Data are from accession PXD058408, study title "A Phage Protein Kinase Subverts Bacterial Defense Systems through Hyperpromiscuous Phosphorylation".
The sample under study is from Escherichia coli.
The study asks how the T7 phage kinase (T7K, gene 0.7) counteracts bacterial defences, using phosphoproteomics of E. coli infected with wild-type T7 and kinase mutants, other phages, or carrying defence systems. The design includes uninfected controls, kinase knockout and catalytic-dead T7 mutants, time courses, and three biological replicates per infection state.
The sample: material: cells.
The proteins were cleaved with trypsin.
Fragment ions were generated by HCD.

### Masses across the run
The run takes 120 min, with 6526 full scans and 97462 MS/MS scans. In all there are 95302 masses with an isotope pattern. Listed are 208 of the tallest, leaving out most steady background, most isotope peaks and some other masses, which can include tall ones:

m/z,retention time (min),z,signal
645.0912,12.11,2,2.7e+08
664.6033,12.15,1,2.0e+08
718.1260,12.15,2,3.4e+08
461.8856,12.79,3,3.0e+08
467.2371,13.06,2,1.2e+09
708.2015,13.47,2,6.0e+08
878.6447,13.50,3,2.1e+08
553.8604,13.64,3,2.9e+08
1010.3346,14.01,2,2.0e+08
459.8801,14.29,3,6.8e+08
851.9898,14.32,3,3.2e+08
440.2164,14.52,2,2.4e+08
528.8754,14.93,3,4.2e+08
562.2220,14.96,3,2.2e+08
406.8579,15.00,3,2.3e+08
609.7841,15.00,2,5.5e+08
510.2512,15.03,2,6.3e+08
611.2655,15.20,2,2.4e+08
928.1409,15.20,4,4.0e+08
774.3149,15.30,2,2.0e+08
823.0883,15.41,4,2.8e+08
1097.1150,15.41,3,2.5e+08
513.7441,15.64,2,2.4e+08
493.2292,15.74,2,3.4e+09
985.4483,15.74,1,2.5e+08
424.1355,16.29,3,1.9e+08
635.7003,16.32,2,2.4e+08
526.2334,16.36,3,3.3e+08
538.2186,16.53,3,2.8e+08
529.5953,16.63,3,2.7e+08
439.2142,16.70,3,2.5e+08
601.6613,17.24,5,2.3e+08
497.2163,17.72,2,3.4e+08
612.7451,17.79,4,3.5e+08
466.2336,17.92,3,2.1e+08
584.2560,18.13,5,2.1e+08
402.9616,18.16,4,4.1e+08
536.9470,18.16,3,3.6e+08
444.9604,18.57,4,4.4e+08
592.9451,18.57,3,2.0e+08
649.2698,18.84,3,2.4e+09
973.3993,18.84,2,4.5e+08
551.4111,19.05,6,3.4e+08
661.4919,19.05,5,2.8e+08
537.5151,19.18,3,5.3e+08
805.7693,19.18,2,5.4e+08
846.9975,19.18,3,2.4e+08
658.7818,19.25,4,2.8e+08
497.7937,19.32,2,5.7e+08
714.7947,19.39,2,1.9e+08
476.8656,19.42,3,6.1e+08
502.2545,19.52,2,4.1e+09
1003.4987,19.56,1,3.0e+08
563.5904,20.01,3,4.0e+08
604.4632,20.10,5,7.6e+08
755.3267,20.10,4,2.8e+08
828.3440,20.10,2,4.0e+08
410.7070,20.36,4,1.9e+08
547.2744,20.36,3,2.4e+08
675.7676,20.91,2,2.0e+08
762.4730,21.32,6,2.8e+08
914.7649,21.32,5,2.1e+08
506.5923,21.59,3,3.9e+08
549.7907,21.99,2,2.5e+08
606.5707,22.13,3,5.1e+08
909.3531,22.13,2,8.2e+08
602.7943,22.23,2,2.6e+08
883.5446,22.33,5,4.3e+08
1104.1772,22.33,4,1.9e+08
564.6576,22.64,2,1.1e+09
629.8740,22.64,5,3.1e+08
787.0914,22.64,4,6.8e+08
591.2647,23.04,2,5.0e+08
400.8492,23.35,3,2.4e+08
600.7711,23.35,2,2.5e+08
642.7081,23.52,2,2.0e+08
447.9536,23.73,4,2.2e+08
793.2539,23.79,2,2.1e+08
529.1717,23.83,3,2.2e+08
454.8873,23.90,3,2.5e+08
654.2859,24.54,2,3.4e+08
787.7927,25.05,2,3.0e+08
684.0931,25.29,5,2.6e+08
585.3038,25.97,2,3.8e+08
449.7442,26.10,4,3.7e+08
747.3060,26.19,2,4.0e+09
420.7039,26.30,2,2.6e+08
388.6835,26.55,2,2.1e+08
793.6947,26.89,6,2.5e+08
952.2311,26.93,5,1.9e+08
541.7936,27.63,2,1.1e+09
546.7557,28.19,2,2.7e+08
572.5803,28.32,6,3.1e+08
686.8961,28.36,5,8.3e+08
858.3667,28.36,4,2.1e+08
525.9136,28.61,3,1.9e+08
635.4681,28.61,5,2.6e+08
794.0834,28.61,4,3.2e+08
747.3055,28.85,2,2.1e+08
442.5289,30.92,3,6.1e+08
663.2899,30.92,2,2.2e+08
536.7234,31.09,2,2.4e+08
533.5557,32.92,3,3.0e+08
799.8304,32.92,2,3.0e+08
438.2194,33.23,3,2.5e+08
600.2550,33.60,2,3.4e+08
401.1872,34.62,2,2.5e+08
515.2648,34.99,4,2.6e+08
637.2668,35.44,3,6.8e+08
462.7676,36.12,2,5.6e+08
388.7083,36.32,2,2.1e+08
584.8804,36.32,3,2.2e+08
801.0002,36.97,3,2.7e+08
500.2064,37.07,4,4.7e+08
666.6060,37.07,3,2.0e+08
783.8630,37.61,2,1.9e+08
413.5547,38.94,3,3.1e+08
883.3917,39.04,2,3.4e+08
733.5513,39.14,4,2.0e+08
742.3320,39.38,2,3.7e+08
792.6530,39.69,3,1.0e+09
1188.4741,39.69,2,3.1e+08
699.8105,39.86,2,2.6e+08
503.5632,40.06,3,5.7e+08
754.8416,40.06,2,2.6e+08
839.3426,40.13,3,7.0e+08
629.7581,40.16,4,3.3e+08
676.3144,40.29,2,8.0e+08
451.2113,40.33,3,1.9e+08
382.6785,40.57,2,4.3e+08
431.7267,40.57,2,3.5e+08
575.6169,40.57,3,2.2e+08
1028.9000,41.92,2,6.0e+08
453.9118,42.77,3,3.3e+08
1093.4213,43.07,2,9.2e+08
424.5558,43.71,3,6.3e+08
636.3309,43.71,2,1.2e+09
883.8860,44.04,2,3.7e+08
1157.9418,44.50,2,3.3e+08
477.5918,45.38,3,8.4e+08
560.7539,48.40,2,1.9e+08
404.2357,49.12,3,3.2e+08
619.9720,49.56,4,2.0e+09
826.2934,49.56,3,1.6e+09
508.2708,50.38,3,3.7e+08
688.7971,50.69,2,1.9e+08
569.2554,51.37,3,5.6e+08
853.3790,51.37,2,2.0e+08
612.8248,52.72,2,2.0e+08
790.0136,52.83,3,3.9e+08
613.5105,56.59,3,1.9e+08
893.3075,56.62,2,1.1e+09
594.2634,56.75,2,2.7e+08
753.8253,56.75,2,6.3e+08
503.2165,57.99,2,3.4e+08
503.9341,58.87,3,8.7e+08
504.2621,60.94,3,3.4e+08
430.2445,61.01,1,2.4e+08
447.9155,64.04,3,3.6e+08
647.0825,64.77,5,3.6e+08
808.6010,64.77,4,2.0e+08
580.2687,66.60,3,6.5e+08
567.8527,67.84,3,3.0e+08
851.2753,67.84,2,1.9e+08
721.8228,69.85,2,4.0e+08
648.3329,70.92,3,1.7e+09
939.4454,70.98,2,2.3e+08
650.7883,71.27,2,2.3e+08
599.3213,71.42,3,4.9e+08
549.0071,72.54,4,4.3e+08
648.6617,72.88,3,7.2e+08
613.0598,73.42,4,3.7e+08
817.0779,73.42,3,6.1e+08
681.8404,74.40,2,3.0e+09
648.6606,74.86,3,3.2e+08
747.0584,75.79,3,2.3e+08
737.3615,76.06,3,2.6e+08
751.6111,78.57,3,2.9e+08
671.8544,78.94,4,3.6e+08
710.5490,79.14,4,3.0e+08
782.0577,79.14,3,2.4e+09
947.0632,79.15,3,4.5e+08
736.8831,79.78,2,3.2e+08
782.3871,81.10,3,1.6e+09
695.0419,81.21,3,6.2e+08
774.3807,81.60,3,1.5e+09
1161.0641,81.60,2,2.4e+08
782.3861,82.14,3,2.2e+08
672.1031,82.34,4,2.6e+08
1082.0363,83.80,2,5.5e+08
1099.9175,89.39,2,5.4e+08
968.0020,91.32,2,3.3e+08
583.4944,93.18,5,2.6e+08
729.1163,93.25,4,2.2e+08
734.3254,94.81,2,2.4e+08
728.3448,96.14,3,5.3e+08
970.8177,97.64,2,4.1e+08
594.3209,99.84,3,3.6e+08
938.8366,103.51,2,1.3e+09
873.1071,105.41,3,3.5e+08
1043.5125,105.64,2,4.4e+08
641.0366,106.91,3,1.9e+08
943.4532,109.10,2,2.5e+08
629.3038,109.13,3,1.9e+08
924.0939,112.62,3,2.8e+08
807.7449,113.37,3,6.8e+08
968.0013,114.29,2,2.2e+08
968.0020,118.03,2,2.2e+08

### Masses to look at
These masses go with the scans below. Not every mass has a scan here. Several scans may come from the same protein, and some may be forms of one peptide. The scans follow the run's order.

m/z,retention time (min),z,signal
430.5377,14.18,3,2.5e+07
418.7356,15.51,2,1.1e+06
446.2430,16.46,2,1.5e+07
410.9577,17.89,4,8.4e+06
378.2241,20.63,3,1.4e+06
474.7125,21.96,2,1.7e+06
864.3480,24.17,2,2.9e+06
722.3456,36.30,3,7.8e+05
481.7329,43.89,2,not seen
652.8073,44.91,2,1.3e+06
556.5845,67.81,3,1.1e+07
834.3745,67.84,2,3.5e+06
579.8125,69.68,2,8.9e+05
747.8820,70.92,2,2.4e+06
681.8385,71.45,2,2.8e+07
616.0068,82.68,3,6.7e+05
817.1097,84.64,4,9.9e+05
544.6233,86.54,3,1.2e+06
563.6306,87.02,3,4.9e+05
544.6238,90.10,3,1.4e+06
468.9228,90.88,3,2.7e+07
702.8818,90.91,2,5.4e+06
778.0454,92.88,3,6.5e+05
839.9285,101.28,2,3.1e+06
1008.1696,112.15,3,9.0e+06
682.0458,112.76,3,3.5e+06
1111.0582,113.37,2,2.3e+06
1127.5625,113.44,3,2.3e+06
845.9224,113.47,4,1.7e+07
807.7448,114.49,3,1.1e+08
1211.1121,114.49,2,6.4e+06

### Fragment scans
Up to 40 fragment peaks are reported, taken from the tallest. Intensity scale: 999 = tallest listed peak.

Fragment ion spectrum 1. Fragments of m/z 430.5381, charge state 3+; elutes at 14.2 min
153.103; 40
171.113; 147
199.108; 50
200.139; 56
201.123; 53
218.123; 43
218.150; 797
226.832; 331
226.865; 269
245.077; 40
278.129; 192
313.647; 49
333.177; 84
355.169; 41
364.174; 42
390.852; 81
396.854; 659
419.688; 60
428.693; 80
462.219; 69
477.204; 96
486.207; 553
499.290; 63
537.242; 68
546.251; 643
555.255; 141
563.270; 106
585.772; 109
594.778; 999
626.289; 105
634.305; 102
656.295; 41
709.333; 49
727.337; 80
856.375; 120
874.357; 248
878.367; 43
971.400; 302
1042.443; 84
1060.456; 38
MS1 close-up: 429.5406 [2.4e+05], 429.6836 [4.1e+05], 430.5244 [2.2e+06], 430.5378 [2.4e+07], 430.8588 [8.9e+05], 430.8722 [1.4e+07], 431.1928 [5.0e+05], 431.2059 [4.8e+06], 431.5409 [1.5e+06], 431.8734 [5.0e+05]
Putative peptide: TPGREDATEDAK (confidence 99%)
Peak identities: 171.11 (a2) | 199.11 (b2) | 200.14 (y2-H2O) | 201.12 (y2-NH3) | 218.15 (y2) | 245.08 (internal-ED) | 333.18 (y3) | 355.17 (b7-H2O 2+) | 364.17 (b7 2+) | 396.85 (y11 3+) | 462.22 (y4) | 537.24 (y10-H2O 2+) | 546.25 (y10 2+) | 555.26 (internal-PGRED) | 563.27 (y5) | 585.77 (y11-H2O 2+) | 594.78 (y11 2+) | 626.29 (internal-PGREDA) | 634.31 (y6) | 656.30 (b6) | 709.33 (b7-H2O) | 727.34 (b7) | 878.37 (y8)

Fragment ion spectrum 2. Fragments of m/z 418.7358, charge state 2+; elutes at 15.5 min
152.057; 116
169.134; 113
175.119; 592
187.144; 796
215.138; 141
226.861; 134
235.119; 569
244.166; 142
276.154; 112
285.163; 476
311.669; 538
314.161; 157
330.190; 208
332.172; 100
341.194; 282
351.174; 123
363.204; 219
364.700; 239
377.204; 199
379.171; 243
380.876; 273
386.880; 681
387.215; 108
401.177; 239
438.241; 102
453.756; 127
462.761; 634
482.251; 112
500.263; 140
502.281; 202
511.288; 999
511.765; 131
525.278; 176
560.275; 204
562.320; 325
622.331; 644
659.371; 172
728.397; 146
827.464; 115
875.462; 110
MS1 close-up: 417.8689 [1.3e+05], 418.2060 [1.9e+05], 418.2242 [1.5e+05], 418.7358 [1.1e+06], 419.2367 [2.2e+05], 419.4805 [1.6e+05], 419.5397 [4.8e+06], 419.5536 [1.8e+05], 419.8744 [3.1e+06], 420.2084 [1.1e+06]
Putative peptide: TLPSGHPK (confidence 95%)
Peak identities: 187.14 (a2) | 215.14 (b2) | 244.17 (y2) | 311.67 (y6 2+) | 379.17 (internal-PSGH) | 438.24 (y4) | 525.28 (y5) | 622.33 (y6)

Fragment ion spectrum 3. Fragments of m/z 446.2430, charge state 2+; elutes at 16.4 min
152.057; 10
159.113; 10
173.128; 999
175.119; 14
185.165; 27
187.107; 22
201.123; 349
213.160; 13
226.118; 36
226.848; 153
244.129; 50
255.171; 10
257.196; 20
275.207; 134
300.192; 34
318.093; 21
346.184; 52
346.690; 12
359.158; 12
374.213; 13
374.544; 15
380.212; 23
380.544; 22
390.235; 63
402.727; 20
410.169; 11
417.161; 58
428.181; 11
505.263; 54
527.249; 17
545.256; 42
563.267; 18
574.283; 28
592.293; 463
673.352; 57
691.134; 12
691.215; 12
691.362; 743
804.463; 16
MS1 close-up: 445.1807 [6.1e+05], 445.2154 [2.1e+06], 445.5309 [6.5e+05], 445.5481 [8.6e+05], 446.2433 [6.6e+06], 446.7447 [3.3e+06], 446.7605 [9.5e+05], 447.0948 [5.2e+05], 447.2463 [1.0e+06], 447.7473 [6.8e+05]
Putative peptide: SLVSDDKK (confidence 99%)
Peak identities: 159.11 (internal-VS-CO) | 173.13 (a2) | 185.17 (internal-LV-CO) | 187.11 (internal-VS) | 201.12 (b2) | 213.16 (internal-LV) | 244.13 (y4-H2O 2+) | 257.20 (y2-H2O) | 275.21 (y2) | 300.19 (b3) | 318.09 (internal-SDD) | 346.18 (y6 2+) | 359.16 (internal-DDK) | 390.24 (y3) | 402.73 (y7 2+) | 417.16 (internal-VSDD) | 505.26 (y4) | 574.28 (y5-H2O) | 592.29 (y5) | 673.35 (y6-H2O) | 691.36 (y6)

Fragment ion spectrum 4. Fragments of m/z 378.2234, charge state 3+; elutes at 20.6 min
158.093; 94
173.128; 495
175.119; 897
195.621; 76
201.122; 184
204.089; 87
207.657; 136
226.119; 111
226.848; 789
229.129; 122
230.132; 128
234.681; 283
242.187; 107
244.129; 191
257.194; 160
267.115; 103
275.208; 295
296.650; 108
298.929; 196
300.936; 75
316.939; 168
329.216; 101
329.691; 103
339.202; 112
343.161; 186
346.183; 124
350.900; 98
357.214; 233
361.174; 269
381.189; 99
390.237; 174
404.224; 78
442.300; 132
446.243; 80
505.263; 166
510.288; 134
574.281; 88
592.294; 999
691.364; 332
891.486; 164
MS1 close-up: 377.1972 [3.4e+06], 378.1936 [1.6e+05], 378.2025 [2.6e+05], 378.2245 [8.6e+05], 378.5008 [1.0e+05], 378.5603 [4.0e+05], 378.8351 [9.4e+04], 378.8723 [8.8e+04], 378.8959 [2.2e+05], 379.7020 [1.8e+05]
Against scan 3, the neutral mass is about 241.18 Da heavier. Recurring here: that scan's y2, y3, y4, y5, y6 and y6 2+. Shifted by that mass: that scan's b2 to 442.30 (b4 here).
Putative peptide: LKSLVSDDKK (confidence 99%)
Peak identities: 195.62 (y3 2+) | 242.19 (b2) | 244.13 (y4-H2O 2+) | 275.21 (y2) | 296.65 (y5 2+) | 329.22 (b3) | 346.18 (y6 2+) | 390.24 (y3) | 442.30 (b4) | 446.24 (y8 2+) | 505.26 (y4) | 510.29 (y9 2+) | 574.28 (y5-H2O) | 592.29 (y5) | 691.36 (y6) | 891.49 (y8)

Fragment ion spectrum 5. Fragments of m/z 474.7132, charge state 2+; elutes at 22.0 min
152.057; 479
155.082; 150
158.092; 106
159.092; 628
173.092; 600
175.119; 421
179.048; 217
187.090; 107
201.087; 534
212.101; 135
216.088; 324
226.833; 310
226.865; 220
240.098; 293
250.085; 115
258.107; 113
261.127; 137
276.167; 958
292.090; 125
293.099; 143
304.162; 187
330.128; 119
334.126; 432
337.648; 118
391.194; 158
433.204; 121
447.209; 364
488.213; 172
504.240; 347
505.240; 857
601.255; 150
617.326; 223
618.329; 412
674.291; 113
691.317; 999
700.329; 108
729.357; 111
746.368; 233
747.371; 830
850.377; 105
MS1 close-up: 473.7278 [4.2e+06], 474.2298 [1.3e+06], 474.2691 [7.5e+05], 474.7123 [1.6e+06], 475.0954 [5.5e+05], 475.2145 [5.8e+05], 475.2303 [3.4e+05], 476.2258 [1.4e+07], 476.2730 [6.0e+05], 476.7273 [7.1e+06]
Putative peptide: EQWNDTR (confidence 99%)
Peak identities: 158.09 (y1-NH3) | 159.09 (immonium W) | 175.12 (y1) | 240.10 (b2-H2O) | 258.11 (b2) | 276.17 (y2) | 337.65 (y5-NH3 2+) | 391.19 (y3) | 488.21 (y4-NH3) | 505.24 (y4) | 674.29 (y5-NH3) | 691.32 (y5)

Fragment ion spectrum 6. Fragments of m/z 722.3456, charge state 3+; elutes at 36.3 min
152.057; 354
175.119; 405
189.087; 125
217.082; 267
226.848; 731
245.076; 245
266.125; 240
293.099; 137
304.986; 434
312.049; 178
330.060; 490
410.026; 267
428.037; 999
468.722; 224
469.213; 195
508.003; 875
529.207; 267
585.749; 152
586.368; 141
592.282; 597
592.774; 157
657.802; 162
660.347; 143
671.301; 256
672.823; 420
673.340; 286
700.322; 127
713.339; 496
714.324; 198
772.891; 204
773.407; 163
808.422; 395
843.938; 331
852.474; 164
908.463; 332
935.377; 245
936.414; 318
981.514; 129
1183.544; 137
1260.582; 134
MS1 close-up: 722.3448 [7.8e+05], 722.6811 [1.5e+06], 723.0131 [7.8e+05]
Putative peptide: HQLAQSQQLRPEQAAESED (confidence 90%)
Peak identities: 245.08 (y2-H2O) | 266.13 (b2) | 772.89 (b13 2+) | 808.42 (b14 2+) | 843.94 (b15 2+) | 908.46 (b16 2+)

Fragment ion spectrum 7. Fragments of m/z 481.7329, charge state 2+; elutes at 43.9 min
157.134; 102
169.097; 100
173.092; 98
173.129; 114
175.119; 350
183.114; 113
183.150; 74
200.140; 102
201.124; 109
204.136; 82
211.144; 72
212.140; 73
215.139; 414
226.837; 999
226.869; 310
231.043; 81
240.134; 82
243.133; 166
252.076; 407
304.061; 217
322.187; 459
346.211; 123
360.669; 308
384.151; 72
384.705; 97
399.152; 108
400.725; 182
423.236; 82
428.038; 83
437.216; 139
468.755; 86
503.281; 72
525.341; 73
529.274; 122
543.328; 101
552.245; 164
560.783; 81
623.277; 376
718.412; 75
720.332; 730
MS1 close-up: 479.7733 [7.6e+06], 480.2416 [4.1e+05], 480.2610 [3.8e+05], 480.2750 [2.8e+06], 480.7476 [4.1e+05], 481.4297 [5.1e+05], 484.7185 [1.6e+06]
Putative peptide: LEPADDFR (confidence 99%)
Peak identities: 169.10 (internal-PA) | 175.12 (y1) | 215.14 (a2) | 243.13 (b2) | 322.19 (y2) | 360.67 (y6 2+) | 399.15 (internal-PADD) | 437.22 (y3) | 552.25 (y4) | 623.28 (y5) | 720.33 (y6)

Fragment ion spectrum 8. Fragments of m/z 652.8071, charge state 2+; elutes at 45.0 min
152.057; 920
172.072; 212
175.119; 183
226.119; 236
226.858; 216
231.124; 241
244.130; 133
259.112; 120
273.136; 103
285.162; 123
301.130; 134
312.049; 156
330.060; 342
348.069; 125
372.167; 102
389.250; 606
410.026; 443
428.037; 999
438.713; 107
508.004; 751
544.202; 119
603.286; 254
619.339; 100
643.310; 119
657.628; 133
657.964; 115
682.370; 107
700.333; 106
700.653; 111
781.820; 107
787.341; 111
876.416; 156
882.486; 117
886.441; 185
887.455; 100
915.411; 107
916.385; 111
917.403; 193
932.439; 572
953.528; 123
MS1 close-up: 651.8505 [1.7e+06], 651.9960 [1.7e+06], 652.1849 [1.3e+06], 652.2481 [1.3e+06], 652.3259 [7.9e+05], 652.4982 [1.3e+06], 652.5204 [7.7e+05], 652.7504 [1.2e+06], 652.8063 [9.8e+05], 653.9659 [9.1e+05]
Putative peptide: GGLMPTWGDSQR (confidence 60%)
Peak identities: 175.12 (y1) | 915.41 (b9)

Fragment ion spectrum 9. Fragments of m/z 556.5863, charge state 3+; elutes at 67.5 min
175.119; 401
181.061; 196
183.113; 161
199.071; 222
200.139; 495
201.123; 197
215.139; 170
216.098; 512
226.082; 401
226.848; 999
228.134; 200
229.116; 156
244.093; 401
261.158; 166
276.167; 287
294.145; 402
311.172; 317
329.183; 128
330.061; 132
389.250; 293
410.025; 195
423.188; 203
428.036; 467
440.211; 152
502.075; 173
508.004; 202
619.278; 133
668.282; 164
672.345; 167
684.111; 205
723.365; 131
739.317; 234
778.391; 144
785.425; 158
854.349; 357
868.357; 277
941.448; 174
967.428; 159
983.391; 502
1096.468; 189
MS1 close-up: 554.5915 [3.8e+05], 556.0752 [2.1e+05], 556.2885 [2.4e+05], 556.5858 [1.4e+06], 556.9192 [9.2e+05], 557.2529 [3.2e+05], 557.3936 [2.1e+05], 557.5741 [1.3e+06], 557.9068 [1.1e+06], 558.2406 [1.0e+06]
Putative peptide: ENITNLDAC[Glutathione]ITR (confidence 90%)
Peak identities: 175.12 (y1) | 216.10 (a2) | 226.08 (b2-H2O) | 244.09 (b2) | 276.17 (y2) | 329.18 (a3) | 389.25 (y3) | 440.21 (b4-H2O) | 868.36 (y5) | 983.39 (y6) | 1096.47 (y7)

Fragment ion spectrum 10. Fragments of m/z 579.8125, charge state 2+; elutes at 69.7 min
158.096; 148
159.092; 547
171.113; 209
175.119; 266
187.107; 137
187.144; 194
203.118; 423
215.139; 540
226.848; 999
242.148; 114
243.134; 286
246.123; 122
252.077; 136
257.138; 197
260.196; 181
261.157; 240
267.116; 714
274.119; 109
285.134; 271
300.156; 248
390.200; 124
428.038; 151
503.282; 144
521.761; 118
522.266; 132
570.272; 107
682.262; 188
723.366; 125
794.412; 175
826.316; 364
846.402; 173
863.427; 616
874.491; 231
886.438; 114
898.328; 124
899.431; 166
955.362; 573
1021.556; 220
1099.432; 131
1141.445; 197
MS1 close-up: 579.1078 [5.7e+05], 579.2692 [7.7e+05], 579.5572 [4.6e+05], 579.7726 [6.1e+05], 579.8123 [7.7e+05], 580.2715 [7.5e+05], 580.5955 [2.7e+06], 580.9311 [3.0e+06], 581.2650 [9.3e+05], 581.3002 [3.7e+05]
Putative peptide: HFGIDTVELK (confidence 75%)
Peak identities: 257.14 (a2) | 260.20 (y2) | 285.13 (b2) | 570.27 (b5) | 874.49 (y8) | 899.43 (b8) | 1021.56 (y9)

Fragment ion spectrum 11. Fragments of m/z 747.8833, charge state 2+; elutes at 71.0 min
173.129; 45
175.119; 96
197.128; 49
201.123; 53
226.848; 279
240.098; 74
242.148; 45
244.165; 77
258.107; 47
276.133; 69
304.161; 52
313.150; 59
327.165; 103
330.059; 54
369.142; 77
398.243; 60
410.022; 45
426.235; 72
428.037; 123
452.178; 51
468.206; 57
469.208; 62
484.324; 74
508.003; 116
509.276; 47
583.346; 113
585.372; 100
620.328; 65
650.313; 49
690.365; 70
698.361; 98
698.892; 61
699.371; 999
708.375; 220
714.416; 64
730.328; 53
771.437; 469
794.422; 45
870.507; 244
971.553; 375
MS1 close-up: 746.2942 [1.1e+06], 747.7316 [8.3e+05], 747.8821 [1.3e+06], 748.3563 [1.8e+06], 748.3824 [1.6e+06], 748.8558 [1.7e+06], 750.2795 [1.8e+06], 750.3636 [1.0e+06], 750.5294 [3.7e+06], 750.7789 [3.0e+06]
Putative peptide: LSGS[Phospho]VTVGETPVIR (confidence 95%) or LS[Phospho]GSVTVGETPVIR (confidence 5%)
Peak identities for the leading candidate: 173.13 (a2) | 175.12 (y1) | 201.12 (b2) | 327.17 (b4-H3PO4) | 426.24 (b5-H3PO4) | 484.32 (y4) | 585.37 (y5) | 698.89 (precursor-H3PO4 2+) | 714.42 (y6) | 771.44 (y7) | 870.51 (y8) | 971.55 (y9)

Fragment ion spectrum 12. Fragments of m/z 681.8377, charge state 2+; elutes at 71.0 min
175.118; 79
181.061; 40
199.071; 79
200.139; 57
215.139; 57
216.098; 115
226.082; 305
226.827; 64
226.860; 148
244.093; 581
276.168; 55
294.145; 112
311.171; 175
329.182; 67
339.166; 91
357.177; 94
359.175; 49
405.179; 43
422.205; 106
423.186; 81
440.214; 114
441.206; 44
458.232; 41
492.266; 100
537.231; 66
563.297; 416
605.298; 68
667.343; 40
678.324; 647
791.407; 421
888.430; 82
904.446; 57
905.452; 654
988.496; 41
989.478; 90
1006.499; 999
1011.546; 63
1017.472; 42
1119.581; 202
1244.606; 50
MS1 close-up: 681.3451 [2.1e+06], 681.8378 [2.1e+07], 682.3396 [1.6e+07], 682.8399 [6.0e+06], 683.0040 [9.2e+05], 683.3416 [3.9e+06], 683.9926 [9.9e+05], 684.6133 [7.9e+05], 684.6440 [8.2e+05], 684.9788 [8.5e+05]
Against scan 9, the neutral mass is about 305.08 Da lighter. Shared peaks include that scan's b2, y1 and y2. Shifted by that mass: scan 9's y6 to 678.32, y7 to 791.41.
Putative peptide: ENITNLDACITR (confidence 99%)
Peak identities: 175.12 (y1) | 215.14 (internal-IT) | 216.10 (a2) | 226.08 (b2-H2O) | 244.09 (b2) | 276.17 (y2) | 329.18 (a3) | 339.17 (b3-H2O) | 357.18 (b3) | 440.21 (b4-H2O) | 563.30 (y5) | 667.34 (b6-H2O) | 678.32 (y6) | 791.41 (y7) | 888.43 (y8-NH3) | 905.45 (y8) | 988.50 (y9-H2O) | 989.48 (y9-NH3) | 1006.50 (y9) | 1119.58 (y10)

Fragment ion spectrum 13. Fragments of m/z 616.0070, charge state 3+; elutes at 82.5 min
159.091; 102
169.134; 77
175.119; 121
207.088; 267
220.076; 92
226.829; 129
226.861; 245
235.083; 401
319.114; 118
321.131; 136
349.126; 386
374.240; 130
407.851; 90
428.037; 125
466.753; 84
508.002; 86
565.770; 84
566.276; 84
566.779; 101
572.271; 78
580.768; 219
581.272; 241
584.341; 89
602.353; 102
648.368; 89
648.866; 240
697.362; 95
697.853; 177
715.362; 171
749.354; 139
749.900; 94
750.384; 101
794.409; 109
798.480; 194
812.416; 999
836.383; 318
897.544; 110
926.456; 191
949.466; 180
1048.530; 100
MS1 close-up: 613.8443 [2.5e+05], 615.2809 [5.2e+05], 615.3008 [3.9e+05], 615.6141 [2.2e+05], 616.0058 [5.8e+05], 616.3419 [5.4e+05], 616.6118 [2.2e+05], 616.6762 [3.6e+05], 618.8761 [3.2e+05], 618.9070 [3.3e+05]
Putative peptide: AKSTLTPVVISNMDEIK (confidence 90%)
Peak identities: 584.34 (b6-H2O) | 602.35 (b6) | 749.35 (y6) | 798.48 (b8) | 836.38 (y7) | 897.54 (b9) | 949.47 (y8) | 1048.53 (y9)

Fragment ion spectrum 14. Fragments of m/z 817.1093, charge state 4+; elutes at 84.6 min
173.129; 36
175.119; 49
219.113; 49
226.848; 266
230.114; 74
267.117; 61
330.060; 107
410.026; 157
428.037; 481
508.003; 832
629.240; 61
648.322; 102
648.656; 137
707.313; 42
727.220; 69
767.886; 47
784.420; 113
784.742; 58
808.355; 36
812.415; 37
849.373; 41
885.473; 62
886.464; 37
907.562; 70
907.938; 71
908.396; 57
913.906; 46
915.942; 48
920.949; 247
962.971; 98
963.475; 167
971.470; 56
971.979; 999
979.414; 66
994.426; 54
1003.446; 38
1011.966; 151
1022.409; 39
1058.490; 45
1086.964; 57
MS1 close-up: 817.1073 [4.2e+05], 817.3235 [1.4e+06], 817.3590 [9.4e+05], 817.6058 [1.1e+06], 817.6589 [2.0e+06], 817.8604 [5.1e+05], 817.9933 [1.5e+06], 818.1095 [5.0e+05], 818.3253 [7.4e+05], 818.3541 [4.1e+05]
Putative peptide: YMQGQVTADVSQMAEDQHLLAAHC[Glutathione]DAK (confidence 30%)
Peak identities: 267.12 (a2) | 707.31 (b6) | 808.36 (b7) | 913.91 (y14 2+) | 979.41 (y15 2+) | 994.43 (b9) | 1086.96 (y17 2+)

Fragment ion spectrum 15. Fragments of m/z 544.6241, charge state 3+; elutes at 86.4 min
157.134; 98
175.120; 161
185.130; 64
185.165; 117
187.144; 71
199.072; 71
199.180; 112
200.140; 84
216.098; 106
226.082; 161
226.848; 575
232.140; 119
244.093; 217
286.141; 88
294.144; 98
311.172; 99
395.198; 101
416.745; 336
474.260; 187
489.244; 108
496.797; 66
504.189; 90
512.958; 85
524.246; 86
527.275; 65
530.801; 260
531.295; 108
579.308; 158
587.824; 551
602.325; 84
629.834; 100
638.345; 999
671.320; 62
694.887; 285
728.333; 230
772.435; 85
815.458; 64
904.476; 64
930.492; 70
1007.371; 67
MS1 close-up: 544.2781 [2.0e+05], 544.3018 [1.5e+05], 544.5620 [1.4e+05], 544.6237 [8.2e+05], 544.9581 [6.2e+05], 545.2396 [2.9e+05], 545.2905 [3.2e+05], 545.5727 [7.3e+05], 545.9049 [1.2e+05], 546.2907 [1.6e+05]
Putative peptide: ENITNLDACITRLR (confidence 99%)
Peak identities: 175.12 (y1) | 216.10 (a2) | 226.08 (b2-H2O) | 244.09 (b2) | 416.75 (y7 2+) | 474.26 (y8 2+) | 530.80 (y9 2+) | 579.31 (y10-NH3 2+) | 587.82 (y10 2+) | 629.83 (y11-NH3 2+) | 638.35 (y11 2+) | 694.89 (y12 2+) | 815.46 (y7-NH3) | 930.49 (y8-NH3)

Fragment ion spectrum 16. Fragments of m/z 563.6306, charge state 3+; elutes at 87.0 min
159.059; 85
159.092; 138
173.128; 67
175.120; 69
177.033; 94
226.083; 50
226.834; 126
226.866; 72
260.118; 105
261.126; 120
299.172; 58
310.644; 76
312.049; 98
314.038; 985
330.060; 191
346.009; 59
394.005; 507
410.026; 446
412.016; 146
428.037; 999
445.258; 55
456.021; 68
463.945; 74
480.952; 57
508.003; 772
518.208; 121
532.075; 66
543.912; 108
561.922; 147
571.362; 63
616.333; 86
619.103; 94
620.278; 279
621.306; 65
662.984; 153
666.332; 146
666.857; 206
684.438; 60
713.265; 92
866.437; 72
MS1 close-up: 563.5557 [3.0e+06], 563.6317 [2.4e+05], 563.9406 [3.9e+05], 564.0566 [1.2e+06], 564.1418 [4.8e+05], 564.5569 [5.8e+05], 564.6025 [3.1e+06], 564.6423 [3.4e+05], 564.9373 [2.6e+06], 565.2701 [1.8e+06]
Compared with scan 15, this peptide measures about 57.02 Da heavier. Shared peaks include that scan's y1. Moved by the same mass, divided by the ion's charge: that scan's y7 2+ to 445.26, y10 2+ to 616.33, y11 2+ to 666.86.
Putative peptide: ENITNLDAC[Carbamidomethyl]ITRLR (confidence 90%)
Peak identities: 175.12 (y1) | 226.08 (b2-H2O) | 445.26 (y7 2+) | 616.33 (y10 2+) | 666.86 (y11 2+)

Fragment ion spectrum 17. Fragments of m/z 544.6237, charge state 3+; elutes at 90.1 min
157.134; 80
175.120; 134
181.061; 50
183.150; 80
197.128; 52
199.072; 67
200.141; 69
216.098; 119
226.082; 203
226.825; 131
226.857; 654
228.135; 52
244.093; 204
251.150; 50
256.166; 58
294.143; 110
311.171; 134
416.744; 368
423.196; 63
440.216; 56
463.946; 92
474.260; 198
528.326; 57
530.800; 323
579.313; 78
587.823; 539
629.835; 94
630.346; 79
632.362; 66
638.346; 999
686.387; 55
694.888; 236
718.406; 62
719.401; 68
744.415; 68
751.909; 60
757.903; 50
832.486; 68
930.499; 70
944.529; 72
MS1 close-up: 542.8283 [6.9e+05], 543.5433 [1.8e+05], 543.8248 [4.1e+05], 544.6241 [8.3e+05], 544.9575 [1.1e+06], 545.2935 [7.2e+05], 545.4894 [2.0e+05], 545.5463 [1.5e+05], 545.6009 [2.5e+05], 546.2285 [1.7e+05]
The same precursor as scan 15, but 4 min later. Shared peaks include scan 15's b2, y1, y7 2+, y8 2+, y9 2+, y10 2+, y11 2+ and y12 2+.
Putative peptide: ENITNLDACITRLR (confidence 99%)
Peak identities: 175.12 (y1) | 200.14 (internal-NI-CO) | 216.10 (a2) | 226.08 (b2-H2O) | 228.14 (internal-NI) | 244.09 (b2) | 416.74 (y7 2+) | 440.22 (b4-H2O) | 474.26 (y8 2+) | 528.33 (y4-NH3) | 530.80 (y9 2+) | 579.31 (y10-NH3 2+) | 587.82 (y10 2+) | 629.84 (y11-NH3 2+) | 638.35 (y11 2+) | 694.89 (y12 2+) | 744.42 (y6-NH3) | 751.91 (y13 2+) | 832.49 (y7)

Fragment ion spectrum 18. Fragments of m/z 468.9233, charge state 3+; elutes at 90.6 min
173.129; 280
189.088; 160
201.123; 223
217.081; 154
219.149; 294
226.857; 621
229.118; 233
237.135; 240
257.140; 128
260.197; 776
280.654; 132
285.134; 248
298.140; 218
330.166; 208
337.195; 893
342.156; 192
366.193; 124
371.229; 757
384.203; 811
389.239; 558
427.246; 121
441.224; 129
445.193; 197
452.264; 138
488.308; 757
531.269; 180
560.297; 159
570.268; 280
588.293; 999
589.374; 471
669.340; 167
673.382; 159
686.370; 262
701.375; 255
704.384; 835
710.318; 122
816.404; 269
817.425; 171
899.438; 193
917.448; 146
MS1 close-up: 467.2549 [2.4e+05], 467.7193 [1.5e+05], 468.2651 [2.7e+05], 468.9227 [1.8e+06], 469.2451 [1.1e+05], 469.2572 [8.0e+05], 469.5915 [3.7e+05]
Putative peptide: FVHFGIDTVELK (confidence 98%)
Peak identities: 173.13 (internal-TV-CO) | 189.09 (internal-DT-CO) | 201.12 (internal-TV) | 217.08 (internal-DT) | 219.15 (a2) | 229.12 (internal-ID) | 237.14 (internal-VH) | 257.14 (internal-HF-CO) | 260.20 (y2) | 285.13 (internal-HF) | 330.17 (internal-IDT) | 342.16 (internal-HFG) | 366.19 (b3-H2O) | 371.23 (y3-H2O) | 384.20 (b3) | 389.24 (y3) | 441.22 (internal-VHFG) | 445.19 (internal-DTVE) | 488.31 (y4) | 531.27 (b4) | 560.30 (a5) | 588.29 (b5) | 673.38 (a6) | 686.37 (y6-H2O) | 701.38 (b6) | 704.38 (y6) | 816.40 (b7) | 899.44 (b8-H2O) | 917.45 (b8)

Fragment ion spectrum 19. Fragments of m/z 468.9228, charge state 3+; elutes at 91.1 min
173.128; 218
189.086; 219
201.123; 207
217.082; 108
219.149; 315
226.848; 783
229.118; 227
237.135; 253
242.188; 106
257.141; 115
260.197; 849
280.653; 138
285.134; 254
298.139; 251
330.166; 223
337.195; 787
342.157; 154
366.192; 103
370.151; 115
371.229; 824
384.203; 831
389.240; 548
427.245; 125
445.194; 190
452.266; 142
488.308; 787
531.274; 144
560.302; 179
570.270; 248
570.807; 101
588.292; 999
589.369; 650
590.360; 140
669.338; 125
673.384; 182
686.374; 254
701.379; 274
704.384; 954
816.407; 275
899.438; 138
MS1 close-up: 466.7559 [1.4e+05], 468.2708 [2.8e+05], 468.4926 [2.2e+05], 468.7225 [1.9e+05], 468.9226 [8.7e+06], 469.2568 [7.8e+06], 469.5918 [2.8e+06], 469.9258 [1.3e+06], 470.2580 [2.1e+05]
The same precursor as scan 18. The peaks in common include scan 18's b4, b5, b6, b7, y2, y3, y4 and y6.
Putative peptide: FVHFGIDTVELK (confidence 99%)
Peak identities: 173.13 (internal-TV-CO) | 189.09 (internal-DT-CO) | 201.12 (internal-TV) | 217.08 (internal-DT) | 219.15 (a2) | 229.12 (internal-ID) | 237.14 (internal-VH) | 242.19 (y2-H2O) | 257.14 (internal-HF-CO) | 260.20 (y2) | 285.13 (internal-HF) | 330.17 (internal-IDT) | 342.16 (internal-HFG) | 366.19 (b3-H2O) | 371.23 (y3-H2O) | 384.20 (b3) | 389.24 (y3) | 445.19 (internal-DTVE) | 488.31 (y4) | 531.27 (b4) | 560.30 (a5) | 570.81 (y10-H2O 2+) | 588.29 (b5) | 673.38 (a6) | 686.37 (y6-H2O) | 701.38 (b6) | 704.38 (y6) | 816.41 (b7) | 899.44 (b8-H2O)

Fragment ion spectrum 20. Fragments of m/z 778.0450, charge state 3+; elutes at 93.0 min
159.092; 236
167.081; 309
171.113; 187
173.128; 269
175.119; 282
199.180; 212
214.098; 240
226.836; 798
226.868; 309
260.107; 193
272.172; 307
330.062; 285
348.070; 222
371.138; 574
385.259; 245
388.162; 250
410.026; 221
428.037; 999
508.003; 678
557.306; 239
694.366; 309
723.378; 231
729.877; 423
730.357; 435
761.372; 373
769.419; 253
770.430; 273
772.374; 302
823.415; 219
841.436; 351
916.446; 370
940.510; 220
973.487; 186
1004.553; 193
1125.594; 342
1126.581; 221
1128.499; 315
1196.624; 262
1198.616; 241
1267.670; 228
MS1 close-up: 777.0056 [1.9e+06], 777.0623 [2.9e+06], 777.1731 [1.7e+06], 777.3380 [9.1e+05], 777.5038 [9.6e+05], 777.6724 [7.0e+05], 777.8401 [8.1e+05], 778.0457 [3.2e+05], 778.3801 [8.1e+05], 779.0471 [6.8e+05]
Putative peptide: QMQIGEYTNAAGQVFHGDIPR (confidence 99%)
Peak identities: 175.12 (y1) | 260.11 (b2) | 272.17 (y2) | 371.14 (b3-NH3) | 385.26 (y3) | 388.16 (b3) | 557.31 (y5) | 694.37 (y6) | 772.37 (precursor-NH3 3+) | 823.42 (y15 2+) | 841.44 (y7) | 916.45 (y17 2+) | 940.51 (y8) | 1125.59 (y10) | 1196.62 (y11) | 1267.67 (y12)

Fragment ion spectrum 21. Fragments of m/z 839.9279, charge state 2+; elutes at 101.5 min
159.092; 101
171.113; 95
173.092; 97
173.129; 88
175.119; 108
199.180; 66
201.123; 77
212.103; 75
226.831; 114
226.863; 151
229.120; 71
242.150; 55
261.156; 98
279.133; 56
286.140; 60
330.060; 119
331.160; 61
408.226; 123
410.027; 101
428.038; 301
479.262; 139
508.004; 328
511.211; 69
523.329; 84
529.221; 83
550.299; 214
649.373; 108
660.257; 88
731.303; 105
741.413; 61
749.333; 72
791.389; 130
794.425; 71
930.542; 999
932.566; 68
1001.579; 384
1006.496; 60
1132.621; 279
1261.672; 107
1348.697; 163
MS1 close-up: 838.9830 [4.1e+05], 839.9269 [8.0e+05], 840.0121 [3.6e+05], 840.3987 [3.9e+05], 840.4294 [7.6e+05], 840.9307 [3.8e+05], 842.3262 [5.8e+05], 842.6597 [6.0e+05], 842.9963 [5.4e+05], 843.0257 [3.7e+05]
Putative peptide: ATGTSEMAPALVAAFGGK (confidence 99%)
Peak identities: 171.11 (internal-VA) | 173.09 (b2) | 212.10 (b3-H2O) | 242.15 (internal-VAA) | 261.16 (y3) | 331.16 (b4) | 408.23 (y4) | 479.26 (y5) | 523.33 (internal-PALVAA) | 529.22 (b6-H2O) | 550.30 (y6) | 649.37 (y7) | 731.30 (b8-H2O) | 930.54 (y10) | 1001.58 (y11) | 1132.62 (y12) | 1261.67 (y13) | 1348.70 (y14)

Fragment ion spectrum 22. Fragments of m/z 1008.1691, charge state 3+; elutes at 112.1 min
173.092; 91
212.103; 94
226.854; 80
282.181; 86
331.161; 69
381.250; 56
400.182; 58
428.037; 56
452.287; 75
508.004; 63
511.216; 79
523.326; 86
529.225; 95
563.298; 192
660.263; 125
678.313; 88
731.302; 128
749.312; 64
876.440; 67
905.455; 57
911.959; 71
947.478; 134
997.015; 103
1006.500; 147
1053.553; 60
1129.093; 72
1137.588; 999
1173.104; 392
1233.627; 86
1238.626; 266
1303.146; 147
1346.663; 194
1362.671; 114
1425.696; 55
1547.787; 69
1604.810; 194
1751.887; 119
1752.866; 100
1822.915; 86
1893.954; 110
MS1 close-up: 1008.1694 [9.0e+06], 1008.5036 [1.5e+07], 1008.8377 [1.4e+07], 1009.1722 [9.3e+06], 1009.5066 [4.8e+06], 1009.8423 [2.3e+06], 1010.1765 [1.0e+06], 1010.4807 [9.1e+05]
Against scan 21, the neutral mass is about 1343.64 Da heavier. Shared peaks include that scan's b2 and b4. Moved by the same mass: that scan's y3 to 1604.81 (y15 here), y4 to 1751.89 (y16 here), y5 to 1822.92 (y17 here), y6 to 1893.95 (y18 here).
Putative peptide: ATGTSEMAPALVAAFGGKENITNLDACITR (confidence 99%)
Peak identities: 173.09 (b2) | 212.10 (b3-H2O) | 282.18 (internal-PAL) | 331.16 (b4) | 381.25 (internal-PALV) | 400.18 (b5-H2O) | 452.29 (internal-PALVA) | 523.33 (internal-PALVAA) | 529.23 (b6-H2O) | 563.30 (y5) | 660.26 (b7-H2O) | 731.30 (b8-H2O) | 749.31 (b8) | 876.44 (y16 2+) | 905.46 (y8) | 911.96 (y17 2+) | 947.48 (y18 2+) | 997.02 (y19 2+) | 1006.50 (y9) | 1053.55 (y20 2+) | 1129.09 (y22-NH3 2+) | 1137.59 (y22 2+) | 1173.10 (b24 2+) | 1233.63 (y11) | 1238.63 (y24 2+) | 1303.15 (y25 2+) | 1346.66 (y26 2+) | 1362.67 (y12) | 1425.70 (y28 2+) | 1547.79 (y14) | 1604.81 (y15) | 1751.89 (y16) | 1822.92 (y17) | 1893.95 (y18)

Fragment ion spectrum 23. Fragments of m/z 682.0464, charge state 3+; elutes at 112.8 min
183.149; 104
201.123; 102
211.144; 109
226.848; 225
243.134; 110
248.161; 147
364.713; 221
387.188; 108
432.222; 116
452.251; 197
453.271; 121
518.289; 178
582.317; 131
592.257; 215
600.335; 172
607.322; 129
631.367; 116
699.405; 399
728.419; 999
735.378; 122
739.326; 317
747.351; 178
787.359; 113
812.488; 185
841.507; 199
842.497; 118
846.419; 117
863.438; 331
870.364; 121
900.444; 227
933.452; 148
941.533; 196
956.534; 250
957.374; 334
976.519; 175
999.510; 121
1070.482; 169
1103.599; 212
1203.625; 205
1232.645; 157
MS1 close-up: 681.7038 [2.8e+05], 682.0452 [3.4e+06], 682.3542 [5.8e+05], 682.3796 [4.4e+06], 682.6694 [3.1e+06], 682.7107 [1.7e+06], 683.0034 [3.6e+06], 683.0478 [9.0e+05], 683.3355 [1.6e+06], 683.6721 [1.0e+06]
Putative peptide: VKVGDTVIEFDLPLLEEK (confidence 99%)
Peak identities: 201.12 (internal-TV) | 211.14 (b2-NH3) | 243.13 (internal-IE) | 364.71 (y6 2+) | 387.19 (y3-H2O) | 453.27 (internal-PLLE) | 518.29 (y4) | 582.32 (internal-PLLEE) | 600.34 (b6) | 631.37 (y5) | 699.41 (b7) | 728.42 (y6) | 812.49 (b8) | 841.51 (y7) | 941.53 (b9) | 956.53 (y8) | 1103.60 (y9) | 1203.63 (b11) | 1232.65 (y10)
Probable second peptide in the scan: DRVEDATLVLSVGDEVEAK, 3+, precursor 682.35. Ions: 747.35 (y7) | 787.36 (b7) | 846.42 (y8) | 900.44 (b8) | 933.45 (y9) | 999.51 (b9)

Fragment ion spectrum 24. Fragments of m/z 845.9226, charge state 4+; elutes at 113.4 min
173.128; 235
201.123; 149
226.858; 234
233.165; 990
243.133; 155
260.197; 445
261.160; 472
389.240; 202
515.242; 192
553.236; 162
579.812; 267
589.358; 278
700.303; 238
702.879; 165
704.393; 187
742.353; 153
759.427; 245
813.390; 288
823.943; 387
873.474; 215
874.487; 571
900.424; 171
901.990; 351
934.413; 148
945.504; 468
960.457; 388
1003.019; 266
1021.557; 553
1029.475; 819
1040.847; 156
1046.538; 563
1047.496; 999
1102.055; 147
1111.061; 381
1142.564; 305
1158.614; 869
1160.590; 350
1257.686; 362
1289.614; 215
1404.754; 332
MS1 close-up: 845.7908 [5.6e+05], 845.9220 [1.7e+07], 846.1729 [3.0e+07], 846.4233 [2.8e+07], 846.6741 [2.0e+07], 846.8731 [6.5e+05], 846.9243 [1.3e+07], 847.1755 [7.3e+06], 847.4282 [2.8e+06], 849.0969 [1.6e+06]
Putative peptide: IFETNHAFSIESDSGVELFVHFGIDTVELK (confidence 99%)
Peak identities: 173.13 (internal-SI-CO) | 201.12 (internal-SI) | 233.17 (a2) | 243.13 (internal-IE) | 260.20 (y2) | 261.16 (b2) | 389.24 (y3) | 515.24 (b9-H2O 2+) | 579.81 (y10 2+) | 589.36 (y5) | 702.88 (y12 2+) | 742.35 (b6) | 759.43 (y13 2+) | 813.39 (b7) | 823.94 (y14 2+) | 873.47 (y15 2+) | 874.49 (y8) | 901.99 (y16 2+) | 945.50 (y17 2+) | 960.46 (b8) | 1003.02 (y18 2+) | 1021.56 (y9) | 1029.48 (b9-H2O) | 1040.85 (y28 3+) | 1046.54 (y19 2+) | 1047.50 (b9) | 1102.06 (y20-H2O 2+) | 1111.06 (y20 2+) | 1142.56 (b10-H2O) | 1158.61 (y10) | 1257.69 (y11) | 1289.61 (b11) | 1404.75 (y12)

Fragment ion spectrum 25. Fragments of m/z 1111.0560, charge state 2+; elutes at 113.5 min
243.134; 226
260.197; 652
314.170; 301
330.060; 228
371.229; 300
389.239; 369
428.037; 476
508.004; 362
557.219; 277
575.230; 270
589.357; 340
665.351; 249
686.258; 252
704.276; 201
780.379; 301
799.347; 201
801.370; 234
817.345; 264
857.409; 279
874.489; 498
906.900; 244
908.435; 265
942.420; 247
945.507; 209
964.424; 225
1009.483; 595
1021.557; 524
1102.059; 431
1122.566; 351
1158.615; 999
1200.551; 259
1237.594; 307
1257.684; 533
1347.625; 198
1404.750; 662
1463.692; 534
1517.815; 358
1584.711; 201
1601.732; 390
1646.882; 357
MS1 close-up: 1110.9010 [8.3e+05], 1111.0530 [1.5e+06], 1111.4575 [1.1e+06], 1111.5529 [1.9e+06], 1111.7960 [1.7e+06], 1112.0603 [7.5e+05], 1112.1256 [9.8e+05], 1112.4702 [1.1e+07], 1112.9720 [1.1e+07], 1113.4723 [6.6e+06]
Compared with scan 18, this peptide measures about 816.35 Da heavier. Recurring here: that scan's y2 and y3. Shifted by that mass: scan 18's b3 to 1200.55 (b11 here), b4 to 1347.63 (b12 here).
Putative peptide: ESDSGVELFVHFGIDTVELK (confidence 99%)
Peak identities: 243.13 (internal-EL) | 260.20 (y2) | 371.23 (y3-H2O) | 389.24 (y3) | 557.22 (b6-H2O) | 575.23 (b6) | 589.36 (y5) | 686.26 (b7-H2O) | 704.28 (b7) | 799.35 (b8-H2O) | 874.49 (y8) | 945.51 (y17 2+) | 964.42 (b9) | 1021.56 (y9) | 1102.06 (precursor-H2O 2+) | 1158.62 (y10) | 1200.55 (b11) | 1257.68 (y11) | 1347.63 (b12) | 1404.75 (y12) | 1646.88 (y14)

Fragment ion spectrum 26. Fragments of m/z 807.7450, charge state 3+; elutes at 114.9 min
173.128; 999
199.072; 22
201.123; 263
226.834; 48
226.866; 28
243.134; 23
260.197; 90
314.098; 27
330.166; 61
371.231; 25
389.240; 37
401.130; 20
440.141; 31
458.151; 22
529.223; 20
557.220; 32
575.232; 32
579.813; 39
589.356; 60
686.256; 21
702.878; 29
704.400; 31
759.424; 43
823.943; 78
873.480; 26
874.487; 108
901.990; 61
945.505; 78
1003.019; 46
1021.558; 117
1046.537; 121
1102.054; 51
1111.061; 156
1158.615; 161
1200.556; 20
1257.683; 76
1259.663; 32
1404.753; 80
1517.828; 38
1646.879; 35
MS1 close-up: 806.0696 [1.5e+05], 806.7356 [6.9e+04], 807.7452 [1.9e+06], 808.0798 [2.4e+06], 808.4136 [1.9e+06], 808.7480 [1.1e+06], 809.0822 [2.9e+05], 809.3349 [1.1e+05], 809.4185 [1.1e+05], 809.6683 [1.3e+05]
Relative to scan 25, the neutral mass is about 200.12 Da heavier. Shared peaks include that scan's y5, y8, y9, y10, y11, y12, y14 and y17 2+.
Putative peptide: SIESDSGVELFVHFGIDTVELK (confidence 99%)
Peak identities: 173.13 (a2) | 201.12 (b2) | 243.13 (internal-IE) | 260.20 (y2) | 330.17 (b3) | 371.23 (y3-H2O) | 389.24 (y3) | 579.81 (y10 2+) | 589.36 (y5) | 702.88 (y12 2+) | 759.42 (y13 2+) | 823.94 (y14 2+) | 873.48 (y15 2+) | 874.49 (y8) | 901.99 (y16 2+) | 945.51 (y17 2+) | 1003.02 (y18 2+) | 1021.56 (y9) | 1046.54 (y19 2+) | 1102.05 (y20-H2O 2+) | 1111.06 (y20 2+) | 1158.62 (y10) | 1257.68 (y11) | 1404.75 (y12) | 1517.83 (y13) | 1646.88 (y14)

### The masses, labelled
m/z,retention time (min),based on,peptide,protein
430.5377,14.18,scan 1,TPGREDATEDAK,ptsG
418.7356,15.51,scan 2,TLPSGHPK,crl
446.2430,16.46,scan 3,SLVSDDKK,crr
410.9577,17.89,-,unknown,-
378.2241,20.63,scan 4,LKSLVSDDKK,crr
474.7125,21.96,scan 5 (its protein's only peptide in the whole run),EQWNDTR,ynfB (rests on one peptide)
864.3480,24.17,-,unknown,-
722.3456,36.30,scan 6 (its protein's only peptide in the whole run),HQLAQSQQLRPEQAAESED,yiaU (rests on one peptide)
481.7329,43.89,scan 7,LEPADDFR,crl
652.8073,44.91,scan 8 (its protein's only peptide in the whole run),GGLMPTWGDSQR (uncertain),"tamA, if the peptide is right (rests on one peptide)"
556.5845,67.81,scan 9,ENITNLDAC[Glutathione]ITR,ptsG
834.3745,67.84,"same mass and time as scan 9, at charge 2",ENITNLDAC[Glutathione]ITR,ptsG
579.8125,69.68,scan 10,HFGIDTVELK (uncertain),"crr, if the peptide is right"
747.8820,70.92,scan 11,LSGS[Phospho]VTVGETPVIR (site uncertain),crr
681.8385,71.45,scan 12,ENITNLDACITR,ptsG
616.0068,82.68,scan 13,AKSTLTPVVISNMDEIK,crr
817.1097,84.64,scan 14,YMQGQVTADVSQMAEDQHLLAAHC[Glutathione]DAK (only a guess),"ygfZ, if the peptide is right"
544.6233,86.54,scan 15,ENITNLDACITRLR,ptsG
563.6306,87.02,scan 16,ENITNLDAC[Carbamidomethyl]ITRLR,ptsG
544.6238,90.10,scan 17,ENITNLDACITRLR,ptsG
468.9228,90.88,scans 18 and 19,FVHFGIDTVELK,crr
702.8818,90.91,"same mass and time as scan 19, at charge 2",FVHFGIDTVELK,crr
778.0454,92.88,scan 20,QMQIGEYTNAAGQVFHGDIPR,ptsG
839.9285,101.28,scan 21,ATGTSEMAPALVAAFGGK,ptsG
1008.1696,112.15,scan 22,ATGTSEMAPALVAAFGGKENITNLDACITR,ptsG
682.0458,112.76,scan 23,VKVGDTVIEFDLPLLEEK,crr
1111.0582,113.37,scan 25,ESDSGVELFVHFGIDTVELK,crr
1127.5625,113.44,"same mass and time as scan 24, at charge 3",IFETNHAFSIESDSGVELFVHFGIDTVELK,crr
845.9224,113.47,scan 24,IFETNHAFSIESDSGVELFVHFGIDTVELK,crr
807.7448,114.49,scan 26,SIESDSGVELFVHFGIDTVELK,crr
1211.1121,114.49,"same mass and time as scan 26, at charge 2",SIESDSGVELFVHFGIDTVELK,crr

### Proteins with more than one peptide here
- Scans 1, 9, 12, 15, 16, 17, 20, 21 and 22: 6 peptides of PTS system glucose-specific EIICB component (ptsG, P69788). These scans cover residues 219-239 and 383-426 of its 477 residues.
- Scans 2 and 7: 2 peptides of Sigma factor-binding protein Crl (crl, Q8X7N6). These scans cover residues 2-9 and 118-125 of its 133 residues.
- Scans 3, 4, 11, 13, 18, 19, 23, 24, 25 and 26: 9 peptides of PTS system glucose-specific EIIA component (crr, P69783). These scans cover residues 7-16, 71-100, 114-148 and 153-166 of its 169 residues. Scan 10 may belong here too.